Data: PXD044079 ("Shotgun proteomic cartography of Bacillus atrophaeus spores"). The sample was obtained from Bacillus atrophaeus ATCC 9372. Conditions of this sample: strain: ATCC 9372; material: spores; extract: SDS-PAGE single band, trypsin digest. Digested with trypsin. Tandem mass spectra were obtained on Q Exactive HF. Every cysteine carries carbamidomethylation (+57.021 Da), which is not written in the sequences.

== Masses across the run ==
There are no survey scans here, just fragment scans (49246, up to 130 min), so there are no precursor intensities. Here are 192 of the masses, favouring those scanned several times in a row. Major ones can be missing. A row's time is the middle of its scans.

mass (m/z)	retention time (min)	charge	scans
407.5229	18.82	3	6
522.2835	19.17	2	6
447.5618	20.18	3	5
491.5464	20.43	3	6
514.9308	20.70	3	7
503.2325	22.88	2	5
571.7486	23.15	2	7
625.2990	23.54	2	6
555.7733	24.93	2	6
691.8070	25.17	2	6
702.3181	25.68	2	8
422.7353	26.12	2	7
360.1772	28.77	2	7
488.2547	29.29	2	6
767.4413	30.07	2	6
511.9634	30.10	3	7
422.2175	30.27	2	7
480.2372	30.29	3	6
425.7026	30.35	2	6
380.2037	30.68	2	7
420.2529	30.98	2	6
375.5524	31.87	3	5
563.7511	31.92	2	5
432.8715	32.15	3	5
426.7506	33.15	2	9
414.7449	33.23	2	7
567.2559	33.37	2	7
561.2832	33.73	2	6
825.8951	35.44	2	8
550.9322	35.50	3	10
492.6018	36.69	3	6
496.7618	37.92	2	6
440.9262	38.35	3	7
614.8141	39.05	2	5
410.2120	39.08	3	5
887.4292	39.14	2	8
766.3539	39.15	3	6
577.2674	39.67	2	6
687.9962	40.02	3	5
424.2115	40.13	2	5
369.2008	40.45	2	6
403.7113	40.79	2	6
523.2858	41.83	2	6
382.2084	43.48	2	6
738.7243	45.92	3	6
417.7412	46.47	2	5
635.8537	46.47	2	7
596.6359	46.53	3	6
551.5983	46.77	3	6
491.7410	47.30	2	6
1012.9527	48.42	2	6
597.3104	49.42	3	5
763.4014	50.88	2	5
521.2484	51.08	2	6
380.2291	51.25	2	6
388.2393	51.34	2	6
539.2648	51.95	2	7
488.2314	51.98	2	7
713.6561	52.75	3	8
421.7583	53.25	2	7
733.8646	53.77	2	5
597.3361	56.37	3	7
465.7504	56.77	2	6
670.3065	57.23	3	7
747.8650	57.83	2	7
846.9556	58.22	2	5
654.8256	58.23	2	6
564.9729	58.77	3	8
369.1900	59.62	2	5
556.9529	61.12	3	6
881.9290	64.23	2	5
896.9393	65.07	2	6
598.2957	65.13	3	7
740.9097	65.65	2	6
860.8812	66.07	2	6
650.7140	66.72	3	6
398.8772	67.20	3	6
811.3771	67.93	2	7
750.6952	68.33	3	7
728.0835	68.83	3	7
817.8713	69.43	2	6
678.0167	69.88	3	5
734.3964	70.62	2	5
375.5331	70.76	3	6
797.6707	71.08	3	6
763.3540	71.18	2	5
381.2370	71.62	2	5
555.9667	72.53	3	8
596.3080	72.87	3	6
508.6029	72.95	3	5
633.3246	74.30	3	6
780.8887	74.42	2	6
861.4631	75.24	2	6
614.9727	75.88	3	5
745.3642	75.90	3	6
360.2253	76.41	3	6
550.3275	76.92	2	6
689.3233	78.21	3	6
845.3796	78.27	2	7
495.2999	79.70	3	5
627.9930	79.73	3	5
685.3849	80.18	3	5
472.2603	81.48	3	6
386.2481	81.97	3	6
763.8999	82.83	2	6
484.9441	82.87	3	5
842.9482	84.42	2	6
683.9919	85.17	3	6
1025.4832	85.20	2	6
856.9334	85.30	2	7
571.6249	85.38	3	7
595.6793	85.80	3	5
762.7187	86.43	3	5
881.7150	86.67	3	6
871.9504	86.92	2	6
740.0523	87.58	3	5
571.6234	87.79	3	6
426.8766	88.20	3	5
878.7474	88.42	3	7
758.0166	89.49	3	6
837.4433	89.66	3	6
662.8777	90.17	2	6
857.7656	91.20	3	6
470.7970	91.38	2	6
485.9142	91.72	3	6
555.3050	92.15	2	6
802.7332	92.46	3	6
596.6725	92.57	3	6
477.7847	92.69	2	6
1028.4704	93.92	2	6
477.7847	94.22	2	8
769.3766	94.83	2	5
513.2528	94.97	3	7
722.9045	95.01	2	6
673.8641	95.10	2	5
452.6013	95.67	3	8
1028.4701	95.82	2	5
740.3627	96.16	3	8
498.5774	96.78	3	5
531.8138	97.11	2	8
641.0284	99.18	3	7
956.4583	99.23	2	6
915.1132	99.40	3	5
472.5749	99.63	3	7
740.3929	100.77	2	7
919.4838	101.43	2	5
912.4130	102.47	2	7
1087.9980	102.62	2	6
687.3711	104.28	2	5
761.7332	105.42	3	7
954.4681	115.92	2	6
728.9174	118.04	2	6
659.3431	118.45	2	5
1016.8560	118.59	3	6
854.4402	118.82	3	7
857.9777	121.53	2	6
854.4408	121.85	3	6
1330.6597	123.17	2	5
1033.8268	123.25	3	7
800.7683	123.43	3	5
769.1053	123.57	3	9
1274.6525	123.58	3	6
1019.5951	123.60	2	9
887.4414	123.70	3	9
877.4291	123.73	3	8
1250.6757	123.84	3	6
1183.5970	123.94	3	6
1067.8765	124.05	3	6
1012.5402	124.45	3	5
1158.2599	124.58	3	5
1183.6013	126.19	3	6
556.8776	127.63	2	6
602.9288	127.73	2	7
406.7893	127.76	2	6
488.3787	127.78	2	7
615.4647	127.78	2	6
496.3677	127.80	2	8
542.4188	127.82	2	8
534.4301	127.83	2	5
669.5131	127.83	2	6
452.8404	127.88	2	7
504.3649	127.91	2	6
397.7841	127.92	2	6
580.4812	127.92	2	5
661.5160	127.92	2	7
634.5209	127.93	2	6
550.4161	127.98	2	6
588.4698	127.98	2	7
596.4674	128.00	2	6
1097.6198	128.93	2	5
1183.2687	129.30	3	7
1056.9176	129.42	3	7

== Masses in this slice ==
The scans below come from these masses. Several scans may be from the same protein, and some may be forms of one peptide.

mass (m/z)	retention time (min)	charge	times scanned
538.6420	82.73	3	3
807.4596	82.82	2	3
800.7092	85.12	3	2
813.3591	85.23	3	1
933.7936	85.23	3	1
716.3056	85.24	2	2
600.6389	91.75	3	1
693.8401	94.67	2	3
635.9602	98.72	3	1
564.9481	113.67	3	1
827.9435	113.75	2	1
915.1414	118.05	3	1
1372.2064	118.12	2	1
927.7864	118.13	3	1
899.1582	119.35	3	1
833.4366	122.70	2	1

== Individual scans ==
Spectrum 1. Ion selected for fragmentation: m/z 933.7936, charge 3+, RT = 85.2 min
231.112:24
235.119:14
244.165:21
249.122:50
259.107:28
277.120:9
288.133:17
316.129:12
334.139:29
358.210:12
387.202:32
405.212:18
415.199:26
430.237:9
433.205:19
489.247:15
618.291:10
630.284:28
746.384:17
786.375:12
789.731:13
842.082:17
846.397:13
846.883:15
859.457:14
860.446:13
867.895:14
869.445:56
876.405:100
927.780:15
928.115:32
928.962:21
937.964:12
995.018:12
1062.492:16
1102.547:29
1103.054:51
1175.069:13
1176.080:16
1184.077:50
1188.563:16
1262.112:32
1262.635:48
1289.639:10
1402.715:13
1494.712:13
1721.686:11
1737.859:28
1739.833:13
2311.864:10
Potential peptides:
  EFGVYSELHPHTLTAEEIKEMNPK [confident]
Protein: GMP synthase [glutamine-hydrolyzing] (guaA, A0ABN3Z535)
What each peak is: internal HP 235.119; y2 244.165; a2 249.122; b2-H2O 259.107; b2 277.120; b3-H2O 316.129; b3 334.139; y3 358.210; a4 405.212; b4-H2O 415.199; y7²⁺ 430.237; b4 433.205; y4 489.247; y5 618.291; y6 746.384; y7 859.457; y15-H2O²⁺ 860.446; y15²⁺ 869.445; parent-H2O³⁺ 927.780; parent-NH3³⁺ 928.115; y16-H2O²⁺ 928.962; y16²⁺ 937.964; b9 1062.492; y19²⁺ 1102.547; y19²⁺ isotope 1103.054; y20-H2O²⁺ 1175.069; y20²⁺ 1184.077; y22²⁺ 1262.112; y11 1289.639; y12 1402.715; y15 1737.859

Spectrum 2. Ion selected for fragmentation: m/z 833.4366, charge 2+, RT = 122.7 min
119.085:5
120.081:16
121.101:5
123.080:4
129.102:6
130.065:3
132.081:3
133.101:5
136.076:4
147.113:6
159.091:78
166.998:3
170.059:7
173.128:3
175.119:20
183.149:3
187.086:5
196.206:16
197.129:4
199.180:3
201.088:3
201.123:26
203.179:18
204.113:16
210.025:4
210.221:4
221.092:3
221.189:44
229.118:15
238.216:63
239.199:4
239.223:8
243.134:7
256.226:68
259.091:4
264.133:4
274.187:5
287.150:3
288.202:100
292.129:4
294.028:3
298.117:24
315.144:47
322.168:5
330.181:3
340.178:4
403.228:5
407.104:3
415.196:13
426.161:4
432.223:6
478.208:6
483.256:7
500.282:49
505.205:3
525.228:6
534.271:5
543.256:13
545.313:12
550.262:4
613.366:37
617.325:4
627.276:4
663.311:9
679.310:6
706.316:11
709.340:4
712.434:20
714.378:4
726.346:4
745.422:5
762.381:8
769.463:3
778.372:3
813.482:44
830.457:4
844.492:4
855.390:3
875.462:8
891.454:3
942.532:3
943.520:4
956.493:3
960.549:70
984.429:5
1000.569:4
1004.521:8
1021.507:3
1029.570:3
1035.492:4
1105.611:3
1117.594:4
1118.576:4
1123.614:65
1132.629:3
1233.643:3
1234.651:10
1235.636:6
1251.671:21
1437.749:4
Potential peptides:
  DIWQYFTVLPDIR [confident]
Protein: GMP synthase [glutamine-hydrolyzing] (guaA, A0ABN3Z535)
What each peak is: imm(F) 120.081; imm(Y) 136.076; imm(W) 159.091; y1 175.119; a2 201.123; b2 229.118; internal QY-CO 264.133; internal WQ-CO 287.150; y2 288.202; internal QY 292.129; internal WQ 315.144; y3 403.228; b3 415.196; internal WQY 478.208; y4-NH3 483.256; y4 500.282; b4 543.256; y5 613.366; b5 706.316; y6 712.434; y7 813.482; y8-H2O 942.532; y8-NH3 943.520; y8 960.549; b8-H2O 1035.492; y9-H2O 1105.611; y9 1123.614; y10-NH3 1234.651; y10 1251.671; y11 1437.749

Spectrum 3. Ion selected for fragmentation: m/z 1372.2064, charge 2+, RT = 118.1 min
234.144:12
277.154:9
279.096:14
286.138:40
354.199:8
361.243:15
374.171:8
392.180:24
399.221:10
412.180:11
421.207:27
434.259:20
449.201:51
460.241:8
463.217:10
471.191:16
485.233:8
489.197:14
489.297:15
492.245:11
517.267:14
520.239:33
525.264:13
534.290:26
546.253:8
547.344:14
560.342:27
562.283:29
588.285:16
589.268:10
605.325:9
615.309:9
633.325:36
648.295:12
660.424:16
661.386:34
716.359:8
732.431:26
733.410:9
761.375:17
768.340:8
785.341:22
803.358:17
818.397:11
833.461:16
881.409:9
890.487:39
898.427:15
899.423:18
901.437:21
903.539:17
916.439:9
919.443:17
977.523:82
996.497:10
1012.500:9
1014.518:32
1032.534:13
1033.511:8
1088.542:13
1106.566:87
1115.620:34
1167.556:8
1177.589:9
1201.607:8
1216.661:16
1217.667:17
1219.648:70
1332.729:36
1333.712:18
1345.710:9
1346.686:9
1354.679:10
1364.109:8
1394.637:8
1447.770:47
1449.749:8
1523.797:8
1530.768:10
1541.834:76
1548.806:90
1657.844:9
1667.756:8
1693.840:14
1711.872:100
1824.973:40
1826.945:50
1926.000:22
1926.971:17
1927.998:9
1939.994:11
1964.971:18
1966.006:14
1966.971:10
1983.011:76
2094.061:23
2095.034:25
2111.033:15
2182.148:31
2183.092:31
Potential peptides:
  GIDYLAQGTLYTDIIESGTATAQTIK [confident]
Protein: GMP synthase [glutamine-hydrolyzing] (guaA, A0ABN3Z535)
What each peak is: internal YL 277.154; internal DY 279.096; b3 286.138; y3 361.243; internal IDY 392.180; a4 421.207; b4 449.201; internal DYLA 463.217; y4 489.297; a5 534.290; y5 560.342; b5 562.283; a6 605.325; b6-H2O 615.309; b6 633.325; y6 661.386; y7 732.431; b7 761.375; b8 818.397; y8 833.461; y9 890.487; b9-H2O 901.437; b9 919.443; y10 977.523; b10-H2O 1014.518; b10 1032.534; y11-H2O 1088.542; y11 1106.566; b11-H2O 1177.589; y12 1219.648; y13 1332.729; b13-NH3 1394.637; y14 1447.770; y15 1548.806; y16-H2O 1693.840; y16 1711.872; y17 1824.973; y18 1926.000; y19-NH3 1966.006; y19 1983.011; y20-NH3 2094.061; y21 2182.148

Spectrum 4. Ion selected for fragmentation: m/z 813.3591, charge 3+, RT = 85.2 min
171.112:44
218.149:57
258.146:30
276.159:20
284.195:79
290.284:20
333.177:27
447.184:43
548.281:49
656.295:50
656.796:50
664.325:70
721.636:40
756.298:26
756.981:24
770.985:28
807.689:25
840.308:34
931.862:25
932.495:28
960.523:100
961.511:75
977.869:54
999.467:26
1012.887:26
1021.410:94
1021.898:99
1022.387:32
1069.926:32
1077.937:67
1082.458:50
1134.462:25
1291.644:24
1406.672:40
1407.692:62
Potential peptides:
  GIILSGGPNSVYDEGSFRCDEK, carrying a calcium ion in place of two protons (+37.947 Da) at an undetermined site [possible]
Protein: GMP synthase [glutamine-hydrolyzing] (guaA, A0ABN3Z535), if the peptide is right
What each peak is: b2 171.112; y2-H2O 258.146; y2 276.159; b3 284.195; parent-NH3³⁺ 807.689; y17²⁺ 977.869; y18-NH3²⁺ 1012.887; y18²⁺ 1021.410; y19²⁺ 1077.937; y20²⁺ 1134.462

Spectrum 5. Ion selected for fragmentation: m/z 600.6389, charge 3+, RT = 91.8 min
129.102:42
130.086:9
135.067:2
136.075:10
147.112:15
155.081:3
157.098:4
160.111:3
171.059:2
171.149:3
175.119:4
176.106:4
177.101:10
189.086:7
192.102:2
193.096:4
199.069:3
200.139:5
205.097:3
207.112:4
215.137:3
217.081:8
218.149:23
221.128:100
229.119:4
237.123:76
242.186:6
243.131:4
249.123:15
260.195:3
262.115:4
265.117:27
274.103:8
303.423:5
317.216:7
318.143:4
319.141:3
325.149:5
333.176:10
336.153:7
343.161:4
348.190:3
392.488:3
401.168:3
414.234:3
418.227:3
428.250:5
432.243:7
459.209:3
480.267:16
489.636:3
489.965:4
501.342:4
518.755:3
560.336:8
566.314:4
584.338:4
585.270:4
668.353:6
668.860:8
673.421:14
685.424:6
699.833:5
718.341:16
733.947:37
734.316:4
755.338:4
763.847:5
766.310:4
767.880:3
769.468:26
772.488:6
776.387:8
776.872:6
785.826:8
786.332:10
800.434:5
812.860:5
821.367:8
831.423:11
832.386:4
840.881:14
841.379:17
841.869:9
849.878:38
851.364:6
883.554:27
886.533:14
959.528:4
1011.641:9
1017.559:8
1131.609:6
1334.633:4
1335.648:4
Potential peptides:
  TFSEGFNMNVIKVDAK [confident]
Protein: GMP synthase [glutamine-hydrolyzing] (guaA, A0ABN3Z535)
What each peak is: y1-H2O 129.102; y1-NH3 130.086; y1 147.112; y2-H2O 200.139; y2 218.149; a2 221.128; b2 249.123; internal SEG 274.103; b3-H2O 318.143; internal GFN 319.141; y3 333.176; b3 336.153; y4-H2O 414.234; y4 432.243; y5 560.336; y10²⁺ 566.314; y12²⁺ 668.353; y12²⁺ isotope 668.860; y6 673.421; b7-NH3 766.310; y14-NH3²⁺ 767.880; y7 772.488; y14²⁺ 776.387; y8 886.533; y9 1017.559; y10 1131.609

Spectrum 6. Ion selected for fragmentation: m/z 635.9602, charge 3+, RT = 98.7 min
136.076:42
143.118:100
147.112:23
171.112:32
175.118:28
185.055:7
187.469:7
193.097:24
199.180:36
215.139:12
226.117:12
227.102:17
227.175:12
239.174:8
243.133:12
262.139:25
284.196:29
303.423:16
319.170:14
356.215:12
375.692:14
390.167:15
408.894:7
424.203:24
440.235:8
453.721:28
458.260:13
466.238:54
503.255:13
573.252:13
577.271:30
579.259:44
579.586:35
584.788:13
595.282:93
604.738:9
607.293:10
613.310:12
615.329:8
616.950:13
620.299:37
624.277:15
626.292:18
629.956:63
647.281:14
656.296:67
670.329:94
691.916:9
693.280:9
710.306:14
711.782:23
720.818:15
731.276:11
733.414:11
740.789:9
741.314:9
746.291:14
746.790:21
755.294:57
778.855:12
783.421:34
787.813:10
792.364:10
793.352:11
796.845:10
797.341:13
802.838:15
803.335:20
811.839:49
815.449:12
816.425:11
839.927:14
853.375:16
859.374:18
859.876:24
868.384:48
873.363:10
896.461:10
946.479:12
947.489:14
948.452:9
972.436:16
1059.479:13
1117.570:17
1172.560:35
Potential peptides: not identified

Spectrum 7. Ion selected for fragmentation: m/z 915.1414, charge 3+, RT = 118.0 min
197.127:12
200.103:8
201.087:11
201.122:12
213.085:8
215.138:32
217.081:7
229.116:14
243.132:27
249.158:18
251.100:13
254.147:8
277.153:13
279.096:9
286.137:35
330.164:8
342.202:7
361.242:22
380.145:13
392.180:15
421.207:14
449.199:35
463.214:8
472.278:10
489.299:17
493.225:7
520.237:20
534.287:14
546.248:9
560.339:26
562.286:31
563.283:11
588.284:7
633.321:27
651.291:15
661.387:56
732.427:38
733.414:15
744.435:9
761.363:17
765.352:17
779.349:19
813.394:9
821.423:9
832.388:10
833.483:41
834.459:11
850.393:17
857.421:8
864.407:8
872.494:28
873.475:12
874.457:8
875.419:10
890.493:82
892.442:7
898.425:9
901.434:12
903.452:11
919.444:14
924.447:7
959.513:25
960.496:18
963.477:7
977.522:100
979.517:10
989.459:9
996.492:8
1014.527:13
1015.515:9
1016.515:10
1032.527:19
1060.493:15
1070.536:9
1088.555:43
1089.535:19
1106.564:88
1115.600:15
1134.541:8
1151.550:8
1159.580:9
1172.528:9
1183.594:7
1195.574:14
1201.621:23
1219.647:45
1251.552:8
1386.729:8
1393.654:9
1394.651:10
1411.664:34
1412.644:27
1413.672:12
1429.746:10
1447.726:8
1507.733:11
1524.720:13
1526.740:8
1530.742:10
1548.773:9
The same neutral mass as scan 3, at another charge and at about the same time. The peaks in common include scan 3's y4, y5, y6, y7, y9, y10, y11 and y12.
Potential peptides:
  GIDYLAQGTLYTDIIESGTATAQTIK [confident]
Protein: GMP synthase [glutamine-hydrolyzing] (guaA, A0ABN3Z535)
What each peak is: internal TL-H2O 197.127; internal AQ 200.103; internal ID-CO 201.122; internal TL 215.138; internal TD 217.081; internal ID 229.116; internal IE 243.132; internal YL-CO 249.158; internal DY-CO 251.100; internal YL 277.153; internal DY 279.096; b3 286.137; internal TDI 330.164; internal DII 342.202; y3 361.242; internal YTD 380.145; internal IDY 392.180; a4 421.207; b4 449.199; internal DYLA 463.214; y4-NH3 472.278; y4 489.299; internal LYTD 493.225; a5 534.287; y5 560.339; b5 562.286; b6 633.321; y6 661.387; y7 732.427; y8 833.483; y9-H2O 872.494; y9-NH3 873.475; y9 890.493; b9-H2O 901.434; b9 919.444; y10-H2O 959.513; y10-NH3 960.496; y10 977.522; b10-H2O 1014.527; b10-NH3 1015.515; b10-NH3 isotope 1016.515; b10 1032.527; y11-H2O 1088.555; y11-NH3 1089.535; y11 1106.564; y12-H2O 1201.621; y12 1219.647; b13-H2O 1393.654; b13-NH3 1394.651; b13 1411.664; y14-H2O 1429.746; b14-NH3 1507.733

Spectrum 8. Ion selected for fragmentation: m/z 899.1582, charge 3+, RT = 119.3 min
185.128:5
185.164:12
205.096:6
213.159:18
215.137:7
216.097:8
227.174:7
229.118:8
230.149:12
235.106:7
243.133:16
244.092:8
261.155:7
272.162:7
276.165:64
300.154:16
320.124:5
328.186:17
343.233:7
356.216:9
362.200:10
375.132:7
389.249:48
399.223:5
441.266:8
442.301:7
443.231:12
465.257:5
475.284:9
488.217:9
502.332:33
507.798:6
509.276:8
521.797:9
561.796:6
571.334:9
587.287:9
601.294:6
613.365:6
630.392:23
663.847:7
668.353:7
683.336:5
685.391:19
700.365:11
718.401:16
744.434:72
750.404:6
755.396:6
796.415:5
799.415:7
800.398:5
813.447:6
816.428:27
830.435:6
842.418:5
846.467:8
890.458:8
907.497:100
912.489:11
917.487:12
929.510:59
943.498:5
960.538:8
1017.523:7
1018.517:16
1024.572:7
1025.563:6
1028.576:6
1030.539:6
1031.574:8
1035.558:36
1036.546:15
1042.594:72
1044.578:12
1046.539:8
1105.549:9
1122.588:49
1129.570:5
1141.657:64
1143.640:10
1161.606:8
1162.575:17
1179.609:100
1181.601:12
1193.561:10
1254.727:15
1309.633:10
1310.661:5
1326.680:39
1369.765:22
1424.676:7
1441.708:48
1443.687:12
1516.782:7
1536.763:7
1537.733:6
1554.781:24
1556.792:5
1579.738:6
Potential peptides:
  TKLVNEMILVLDFGSQYNQLITR [confident]
Protein: GMP synthase [glutamine-hydrolyzing] (guaA, A0ABN3Z535)
What each peak is: internal LV-CO 185.164; internal FG 205.096; internal LV 213.159; internal IT 215.137; internal SQ 216.097; internal IL 227.174; internal LD 229.118; b2 230.149; internal NE 244.092; y2 276.165; internal DFG 320.124; internal VLD 328.186; b3 343.233; internal NEM 375.132; y3 389.249; b4 442.301; b8²⁺ 465.257; internal NEMI 488.217; y4 502.332; y8-H2O²⁺ 509.276; b9²⁺ 521.797; y9²⁺ 561.796; b10²⁺ 571.334; y5-NH3 613.365; y5 630.392; y11²⁺ 663.847; b6-NH3 668.353; b6 685.391; y6 744.434; b13-NH3²⁺ 750.404; b7 816.428; y7-NH3 890.458; y7 907.497; b8-NH3 912.489; b8 929.510; y8-NH3 1018.517; b9-H2O 1024.572; b9-NH3 1025.563; y8 1035.558; b9 1042.594; y9-NH3 1105.549; y9 1122.588; b10 1141.657; y10-H2O 1161.606; y10-NH3 1162.575; y10 1179.609; b11 1254.727; y11-NH3 1309.633; y11 1326.680; b12 1369.765; y12-NH3 1424.676; y12 1441.708; y13-H2O 1536.763; y13 1554.781

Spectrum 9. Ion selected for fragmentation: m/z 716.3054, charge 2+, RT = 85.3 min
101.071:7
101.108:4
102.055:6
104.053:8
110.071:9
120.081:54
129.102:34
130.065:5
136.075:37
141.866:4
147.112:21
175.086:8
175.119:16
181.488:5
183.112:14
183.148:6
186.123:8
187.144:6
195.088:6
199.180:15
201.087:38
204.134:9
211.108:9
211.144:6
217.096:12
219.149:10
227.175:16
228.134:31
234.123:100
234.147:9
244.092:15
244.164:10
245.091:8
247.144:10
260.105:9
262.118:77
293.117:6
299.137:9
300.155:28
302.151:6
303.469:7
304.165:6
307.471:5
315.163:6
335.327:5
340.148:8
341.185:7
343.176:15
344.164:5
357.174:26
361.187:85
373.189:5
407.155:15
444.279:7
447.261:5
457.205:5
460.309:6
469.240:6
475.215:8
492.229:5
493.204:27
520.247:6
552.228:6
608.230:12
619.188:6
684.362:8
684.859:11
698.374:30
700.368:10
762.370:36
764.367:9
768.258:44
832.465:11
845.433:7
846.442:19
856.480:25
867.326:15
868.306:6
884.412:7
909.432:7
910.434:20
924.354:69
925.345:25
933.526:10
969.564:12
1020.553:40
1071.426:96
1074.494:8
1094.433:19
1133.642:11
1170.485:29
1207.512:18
Potential peptides:
  NFVFGVCDCEGK [confident]
Protein: GMP synthase [glutamine-hydrolyzing] (guaA, A0ABN3Z535)
What each peak is: imm(K) 101.108; imm(E) 102.055; imm(F) 120.081; y1-H2O 129.102; y1 147.112; y2-H2O 186.123; y2 204.134; internal FV-CO 219.149; a2 234.123; b2-NH3 245.091; internal FV 247.144; internal VC 260.105; b2 262.118; internal VFG 304.165; y3-H2O 315.163; b3-H2O 343.176; b3-NH3 344.164; b3 361.187; y4 493.204; y5 608.230; y6 768.258; y7 867.326; y8 924.354; y9 1071.426; y10 1170.485
Probable co-eluting peptide: LNEYFPIEEM[+15.9949]K, charge 2, m/z 714.84; its peaks: b2 228.134; b3 357.174; y4 552.228; y6 762.370; y7 909.432

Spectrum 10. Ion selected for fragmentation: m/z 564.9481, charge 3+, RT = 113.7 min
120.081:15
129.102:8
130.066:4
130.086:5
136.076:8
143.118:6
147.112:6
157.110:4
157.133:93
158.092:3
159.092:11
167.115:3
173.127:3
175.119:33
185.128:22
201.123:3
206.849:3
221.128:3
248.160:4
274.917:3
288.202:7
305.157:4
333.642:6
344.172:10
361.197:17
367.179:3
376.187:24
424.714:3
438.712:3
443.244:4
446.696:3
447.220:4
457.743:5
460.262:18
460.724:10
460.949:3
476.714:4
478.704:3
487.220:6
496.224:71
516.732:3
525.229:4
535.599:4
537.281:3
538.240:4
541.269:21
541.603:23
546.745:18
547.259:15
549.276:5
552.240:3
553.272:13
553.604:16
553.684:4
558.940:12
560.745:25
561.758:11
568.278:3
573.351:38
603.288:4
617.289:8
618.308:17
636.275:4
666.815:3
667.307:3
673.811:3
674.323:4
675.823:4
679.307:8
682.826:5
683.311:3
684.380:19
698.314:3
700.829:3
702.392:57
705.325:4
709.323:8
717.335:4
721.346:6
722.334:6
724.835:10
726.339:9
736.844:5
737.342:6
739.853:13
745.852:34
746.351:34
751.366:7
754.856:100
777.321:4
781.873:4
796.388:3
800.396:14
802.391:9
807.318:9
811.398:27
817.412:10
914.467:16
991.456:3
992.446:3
Potential peptides: no reliable match

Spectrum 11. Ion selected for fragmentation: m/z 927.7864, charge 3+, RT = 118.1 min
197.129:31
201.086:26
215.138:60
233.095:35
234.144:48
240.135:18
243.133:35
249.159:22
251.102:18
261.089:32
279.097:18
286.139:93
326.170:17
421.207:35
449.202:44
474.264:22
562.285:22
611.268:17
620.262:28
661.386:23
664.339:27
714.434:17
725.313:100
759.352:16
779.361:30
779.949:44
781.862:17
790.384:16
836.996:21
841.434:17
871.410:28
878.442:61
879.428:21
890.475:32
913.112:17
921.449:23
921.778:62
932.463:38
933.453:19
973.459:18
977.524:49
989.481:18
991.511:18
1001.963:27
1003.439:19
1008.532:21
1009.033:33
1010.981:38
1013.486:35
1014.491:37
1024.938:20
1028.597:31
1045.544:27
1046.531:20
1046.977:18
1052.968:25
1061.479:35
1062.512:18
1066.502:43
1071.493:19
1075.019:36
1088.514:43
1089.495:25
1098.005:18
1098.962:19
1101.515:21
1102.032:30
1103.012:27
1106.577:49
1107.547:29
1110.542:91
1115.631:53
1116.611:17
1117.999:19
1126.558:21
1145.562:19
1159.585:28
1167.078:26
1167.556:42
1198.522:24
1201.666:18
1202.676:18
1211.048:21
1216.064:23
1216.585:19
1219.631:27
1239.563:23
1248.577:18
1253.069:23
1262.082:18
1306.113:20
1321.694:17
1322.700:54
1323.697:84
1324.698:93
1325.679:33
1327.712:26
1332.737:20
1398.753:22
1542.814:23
Potential peptides:
  GIDYLAQGTLYTDIIESGTATAQTIK, carrying a calcium ion in place of two protons (+37.947 Da) at an undetermined site [possible]
Protein: GMP synthase [glutamine-hydrolyzing] (guaA, A0ABN3Z535), if the peptide is right
What each peak is: b3 286.139; a4 421.207; b4 449.202; b5 562.285; y6 661.386; parent-H2O³⁺ 921.778; y10 977.524; y19²⁺ 1010.981; y20-NH3²⁺ 1066.502; y20²⁺ 1075.019; y21-NH3²⁺ 1102.032; y11 1106.577; y21²⁺ 1110.542; y22²⁺ 1167.078; y24²⁺ 1306.113; y13 1332.737

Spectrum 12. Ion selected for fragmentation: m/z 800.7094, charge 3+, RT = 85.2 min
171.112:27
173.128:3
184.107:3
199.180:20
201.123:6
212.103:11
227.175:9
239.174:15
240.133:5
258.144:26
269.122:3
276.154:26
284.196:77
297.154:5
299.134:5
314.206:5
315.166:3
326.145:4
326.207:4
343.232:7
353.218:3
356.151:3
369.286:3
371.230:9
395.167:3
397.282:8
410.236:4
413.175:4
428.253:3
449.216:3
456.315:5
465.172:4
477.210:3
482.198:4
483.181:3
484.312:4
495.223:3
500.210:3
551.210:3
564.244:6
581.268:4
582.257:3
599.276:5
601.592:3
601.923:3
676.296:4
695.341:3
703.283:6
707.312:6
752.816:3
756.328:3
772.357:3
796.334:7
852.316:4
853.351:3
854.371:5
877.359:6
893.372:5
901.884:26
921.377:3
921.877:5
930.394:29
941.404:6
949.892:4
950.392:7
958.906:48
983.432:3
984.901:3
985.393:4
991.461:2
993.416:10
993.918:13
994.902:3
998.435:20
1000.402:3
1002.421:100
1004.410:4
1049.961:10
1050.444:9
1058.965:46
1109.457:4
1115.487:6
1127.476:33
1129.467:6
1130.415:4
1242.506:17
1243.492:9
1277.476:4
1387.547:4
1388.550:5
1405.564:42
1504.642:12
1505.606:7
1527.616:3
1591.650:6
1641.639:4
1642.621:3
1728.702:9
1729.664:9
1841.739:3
Potential peptides:
  GIILSGGPNSVYDEGSFRCDEK [confident]
Protein: GMP synthase [glutamine-hydrolyzing] (guaA, A0ABN3Z535)
What each peak is: b2 171.112; internal LS-CO 173.128; internal PN-CO 184.107; internal II-CO 199.180; internal LS 201.123; internal PN 212.103; internal II 227.175; y2-H2O 258.144; internal GPN 269.122; y2 276.154; b3 284.196; internal PNS 299.134; internal ILS 314.206; internal LSGG 315.166; internal GGPN 326.145; a4 369.286; internal ILSG 371.230; b4 397.282; a5 456.315; b5 484.312; y4 551.210; y9²⁺ 564.244; internal PNSVYD 676.296; y11²⁺ 703.283; y5 707.312; y12²⁺ 752.816; y13²⁺ 796.334; y14²⁺ 853.351; y6 854.371; y15-NH3²⁺ 893.372; y15²⁺ 901.884; y16-H2O²⁺ 921.377; y16-NH3²⁺ 921.877; y16²⁺ 930.394; y7 941.404; y17-H2O²⁺ 949.892; y17-NH3²⁺ 950.392; y17²⁺ 958.906; y18-H2O²⁺ 993.416; y18-NH3²⁺ 993.918; y8 998.435; y18²⁺ 1002.421; y19-H2O²⁺ 1049.961; y19-NH3²⁺ 1050.444; y19²⁺ 1058.965; y9-H2O 1109.457; y20²⁺ 1115.487; y9 1127.476; y10 1242.506; y11-H2O 1387.547; y11-NH3 1388.550; y11 1405.564; y12 1504.642; y13 1591.650

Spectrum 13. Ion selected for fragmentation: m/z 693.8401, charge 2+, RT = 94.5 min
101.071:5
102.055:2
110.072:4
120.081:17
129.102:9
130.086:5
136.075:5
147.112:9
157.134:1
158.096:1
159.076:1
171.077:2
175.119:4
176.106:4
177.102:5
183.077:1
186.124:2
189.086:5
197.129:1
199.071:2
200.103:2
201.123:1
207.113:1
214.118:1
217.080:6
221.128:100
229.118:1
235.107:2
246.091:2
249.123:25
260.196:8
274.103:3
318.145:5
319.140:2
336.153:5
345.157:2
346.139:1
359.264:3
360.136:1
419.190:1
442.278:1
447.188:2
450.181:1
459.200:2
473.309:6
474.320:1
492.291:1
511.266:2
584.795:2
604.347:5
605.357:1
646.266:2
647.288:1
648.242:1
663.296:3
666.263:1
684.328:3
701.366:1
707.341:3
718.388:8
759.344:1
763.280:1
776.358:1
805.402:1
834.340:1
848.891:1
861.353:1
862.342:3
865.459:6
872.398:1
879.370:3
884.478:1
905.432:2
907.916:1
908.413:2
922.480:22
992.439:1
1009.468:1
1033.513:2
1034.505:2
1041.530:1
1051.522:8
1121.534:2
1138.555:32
Against scan 5, this peptide measures about 413.23 Da lighter. Shared peaks include scan 5's b2, b3 and y1. Shifted by that mass: that scan's y6 to 260.196 (y2 here), y7 to 359.264 (y3 here), y8 to 473.309 (y4 here), y10 to 718.388 (y6 here).
Potential peptides:
  TFSEGFNMNVIK [confident]
Protein: GMP synthase [glutamine-hydrolyzing] (guaA, A0ABN3Z535)
What each peak is: imm(E) 102.055; imm(F) 120.081; y1-H2O 129.102; y1-NH3 130.086; y1 147.112; internal NV-CO 186.124; internal SE-CO 189.086; internal SE-H2O 199.071; internal FS-CO 207.113; internal NV 214.118; internal SE 217.080; a2 221.128; internal FS 235.107; internal NM 246.091; b2 249.123; y2 260.196; internal SEG 274.103; b3-H2O 318.145; internal GFN 319.140; b3 336.153; internal MNV 345.157; y3 359.264; b4-H2O 447.188; internal GFNM 450.181; internal NMNV 459.200; y4 473.309; y5 604.347; y6-NH3 701.366; y6 718.388; y7 865.459; y8 922.480; y9-H2O 1033.513; y9-NH3 1034.505; y9 1051.522; y10-NH3 1121.534; y10 1138.555

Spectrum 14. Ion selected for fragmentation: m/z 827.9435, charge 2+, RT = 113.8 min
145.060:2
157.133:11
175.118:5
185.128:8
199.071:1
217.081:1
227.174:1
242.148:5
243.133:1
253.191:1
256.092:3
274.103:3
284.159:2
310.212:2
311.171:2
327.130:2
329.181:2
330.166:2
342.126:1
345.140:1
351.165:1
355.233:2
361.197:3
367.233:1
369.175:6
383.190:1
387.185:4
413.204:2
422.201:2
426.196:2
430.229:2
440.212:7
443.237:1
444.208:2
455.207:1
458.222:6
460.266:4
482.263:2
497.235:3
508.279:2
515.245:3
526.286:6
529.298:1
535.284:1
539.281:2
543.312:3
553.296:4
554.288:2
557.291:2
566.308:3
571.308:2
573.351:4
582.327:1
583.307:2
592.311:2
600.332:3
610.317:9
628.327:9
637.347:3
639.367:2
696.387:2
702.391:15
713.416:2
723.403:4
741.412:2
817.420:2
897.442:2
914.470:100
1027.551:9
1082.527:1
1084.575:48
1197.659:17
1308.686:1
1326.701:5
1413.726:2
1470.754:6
Potential peptides:
  ALGSELGIPDEIVWR [confident]
Protein: GMP synthase [glutamine-hydrolyzing] (guaA, A0ABN3Z535)
What each peak is: internal GS 145.060; a2 157.133; y1 175.118; b2 185.128; internal SE-H2O 199.071; internal SE 217.081; b3 242.148; internal EL 243.133; internal GSE-H2O 256.092; internal GSE 274.103; b4-H2O 311.171; b4 329.181; internal SEL 330.166; internal PDE 342.126; y2 361.197; internal GIPD 383.190; internal LGSE 387.185; a5 430.229; b5-H2O 440.212; y3-NH3 443.237; b5 458.222; y3 460.266; a6 543.312; b6-H2O 553.296; b6 571.308; y4 573.351; a7 600.332; b7-H2O 610.317; b7 628.327; y5 702.391; a8 713.416; b8-H2O 723.403; b8 741.412; y6 817.420; y7-NH3 897.442; y7 914.470; y8 1027.551; b11 1082.527; y9 1084.575; y10 1197.659; y11-H2O 1308.686; y11 1326.701; y12 1413.726; y13 1470.754

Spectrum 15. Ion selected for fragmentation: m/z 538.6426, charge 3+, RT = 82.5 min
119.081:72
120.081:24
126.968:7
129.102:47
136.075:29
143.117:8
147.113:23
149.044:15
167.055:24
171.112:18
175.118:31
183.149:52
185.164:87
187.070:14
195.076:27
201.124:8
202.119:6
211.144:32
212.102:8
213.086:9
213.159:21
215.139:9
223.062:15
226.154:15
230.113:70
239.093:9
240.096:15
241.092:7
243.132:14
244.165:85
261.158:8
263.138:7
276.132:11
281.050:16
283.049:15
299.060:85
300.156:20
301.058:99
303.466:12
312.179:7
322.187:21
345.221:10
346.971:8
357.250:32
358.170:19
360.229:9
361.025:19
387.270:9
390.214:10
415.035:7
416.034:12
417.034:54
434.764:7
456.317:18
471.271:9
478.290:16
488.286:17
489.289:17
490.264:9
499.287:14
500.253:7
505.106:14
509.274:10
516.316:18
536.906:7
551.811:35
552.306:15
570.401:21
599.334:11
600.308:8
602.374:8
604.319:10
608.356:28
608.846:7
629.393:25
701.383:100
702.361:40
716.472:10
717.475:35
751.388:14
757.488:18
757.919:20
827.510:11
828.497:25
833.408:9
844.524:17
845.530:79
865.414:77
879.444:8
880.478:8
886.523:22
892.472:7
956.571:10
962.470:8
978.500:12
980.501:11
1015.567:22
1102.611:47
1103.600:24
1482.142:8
Potential peptides:
  VLGEISEEKLEIVR [confident]
Protein: GMP synthase [glutamine-hydrolyzing] (guaA, A0ABN3Z535)
What each peak is: y1 175.118; a2 185.164; b2 213.159; internal LGE 300.156; y3 387.270; y7-H2O²⁺ 434.764; y4-NH3 499.287; y4 516.316; y9²⁺ 551.811; b6 599.334; y10²⁺ 608.356; y5 629.393; y12²⁺ 701.383; y6 757.488; y13²⁺ 757.919; y7 886.523; y8 1015.567; y9 1102.611

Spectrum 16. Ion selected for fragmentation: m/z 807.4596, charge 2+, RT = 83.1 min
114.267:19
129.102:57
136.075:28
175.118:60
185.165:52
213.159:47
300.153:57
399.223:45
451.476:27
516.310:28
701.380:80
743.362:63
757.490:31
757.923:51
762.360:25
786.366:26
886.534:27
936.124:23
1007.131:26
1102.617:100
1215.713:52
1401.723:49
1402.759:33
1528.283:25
The same neutral mass as scan 15, at another charge. Recurring here: that scan's b2, y1, y4, y6, y7, y12²⁺ and y13²⁺.
Potential peptides:
  VLGEISEEKLEIVR [confident]
Protein: GMP synthase [glutamine-hydrolyzing] (guaA, A0ABN3Z535)
What each peak is: y1 175.118; a2 185.165; b2 213.159; internal LGE 300.153; b4 399.223; y4 516.310; y12²⁺ 701.380; y6 757.490; y13²⁺ 757.923; y7 886.534

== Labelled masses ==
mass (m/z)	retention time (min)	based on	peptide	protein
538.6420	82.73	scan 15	VLGEISEEKLEIVR	guaA
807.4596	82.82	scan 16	VLGEISEEKLEIVR	guaA
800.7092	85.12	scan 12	GIILSGGPNSVYDEGSFRCDEK	guaA
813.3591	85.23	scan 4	GIILSGGPNSVYDEGSFRCDEK with a calcium ion in place of two protons (+37.947 Da); the site is not settled (only a guess)	guaA, if the peptide is right
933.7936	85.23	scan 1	EFGVYSELHPHTLTAEEIKEMNPK	guaA
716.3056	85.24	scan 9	NFVFGVCDCEGK	guaA
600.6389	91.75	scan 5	TFSEGFNMNVIKVDAK	guaA
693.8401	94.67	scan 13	TFSEGFNMNVIK	guaA
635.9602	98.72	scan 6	unlabelled	-
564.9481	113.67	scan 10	unlabelled	-
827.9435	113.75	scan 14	ALGSELGIPDEIVWR	guaA
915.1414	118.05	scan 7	GIDYLAQGTLYTDIIESGTATAQTIK	guaA
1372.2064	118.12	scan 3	GIDYLAQGTLYTDIIESGTATAQTIK	guaA
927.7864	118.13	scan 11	GIDYLAQGTLYTDIIESGTATAQTIK with a calcium ion in place of two protons (+37.947 Da) (unlocalised) (only a guess)	guaA, if the peptide is right
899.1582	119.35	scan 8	TKLVNEMILVLDFGSQYNQLITR	guaA
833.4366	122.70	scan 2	DIWQYFTVLPDIR	guaA

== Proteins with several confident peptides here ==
- Scans 1, 2, 3, 5, 7, 8, 9, 12, 13, 14, 15 and 16: 10 peptides of GMP synthase [glutamine-hydrolyzing] (guaA, A0ABN3Z535). These scans cover residues 2-24, 28-73, 187-198, 267-282, 319-344, 374-388, 400-413 and 431-443 of its 513 residues. Scans 4 and 11 may belong here too.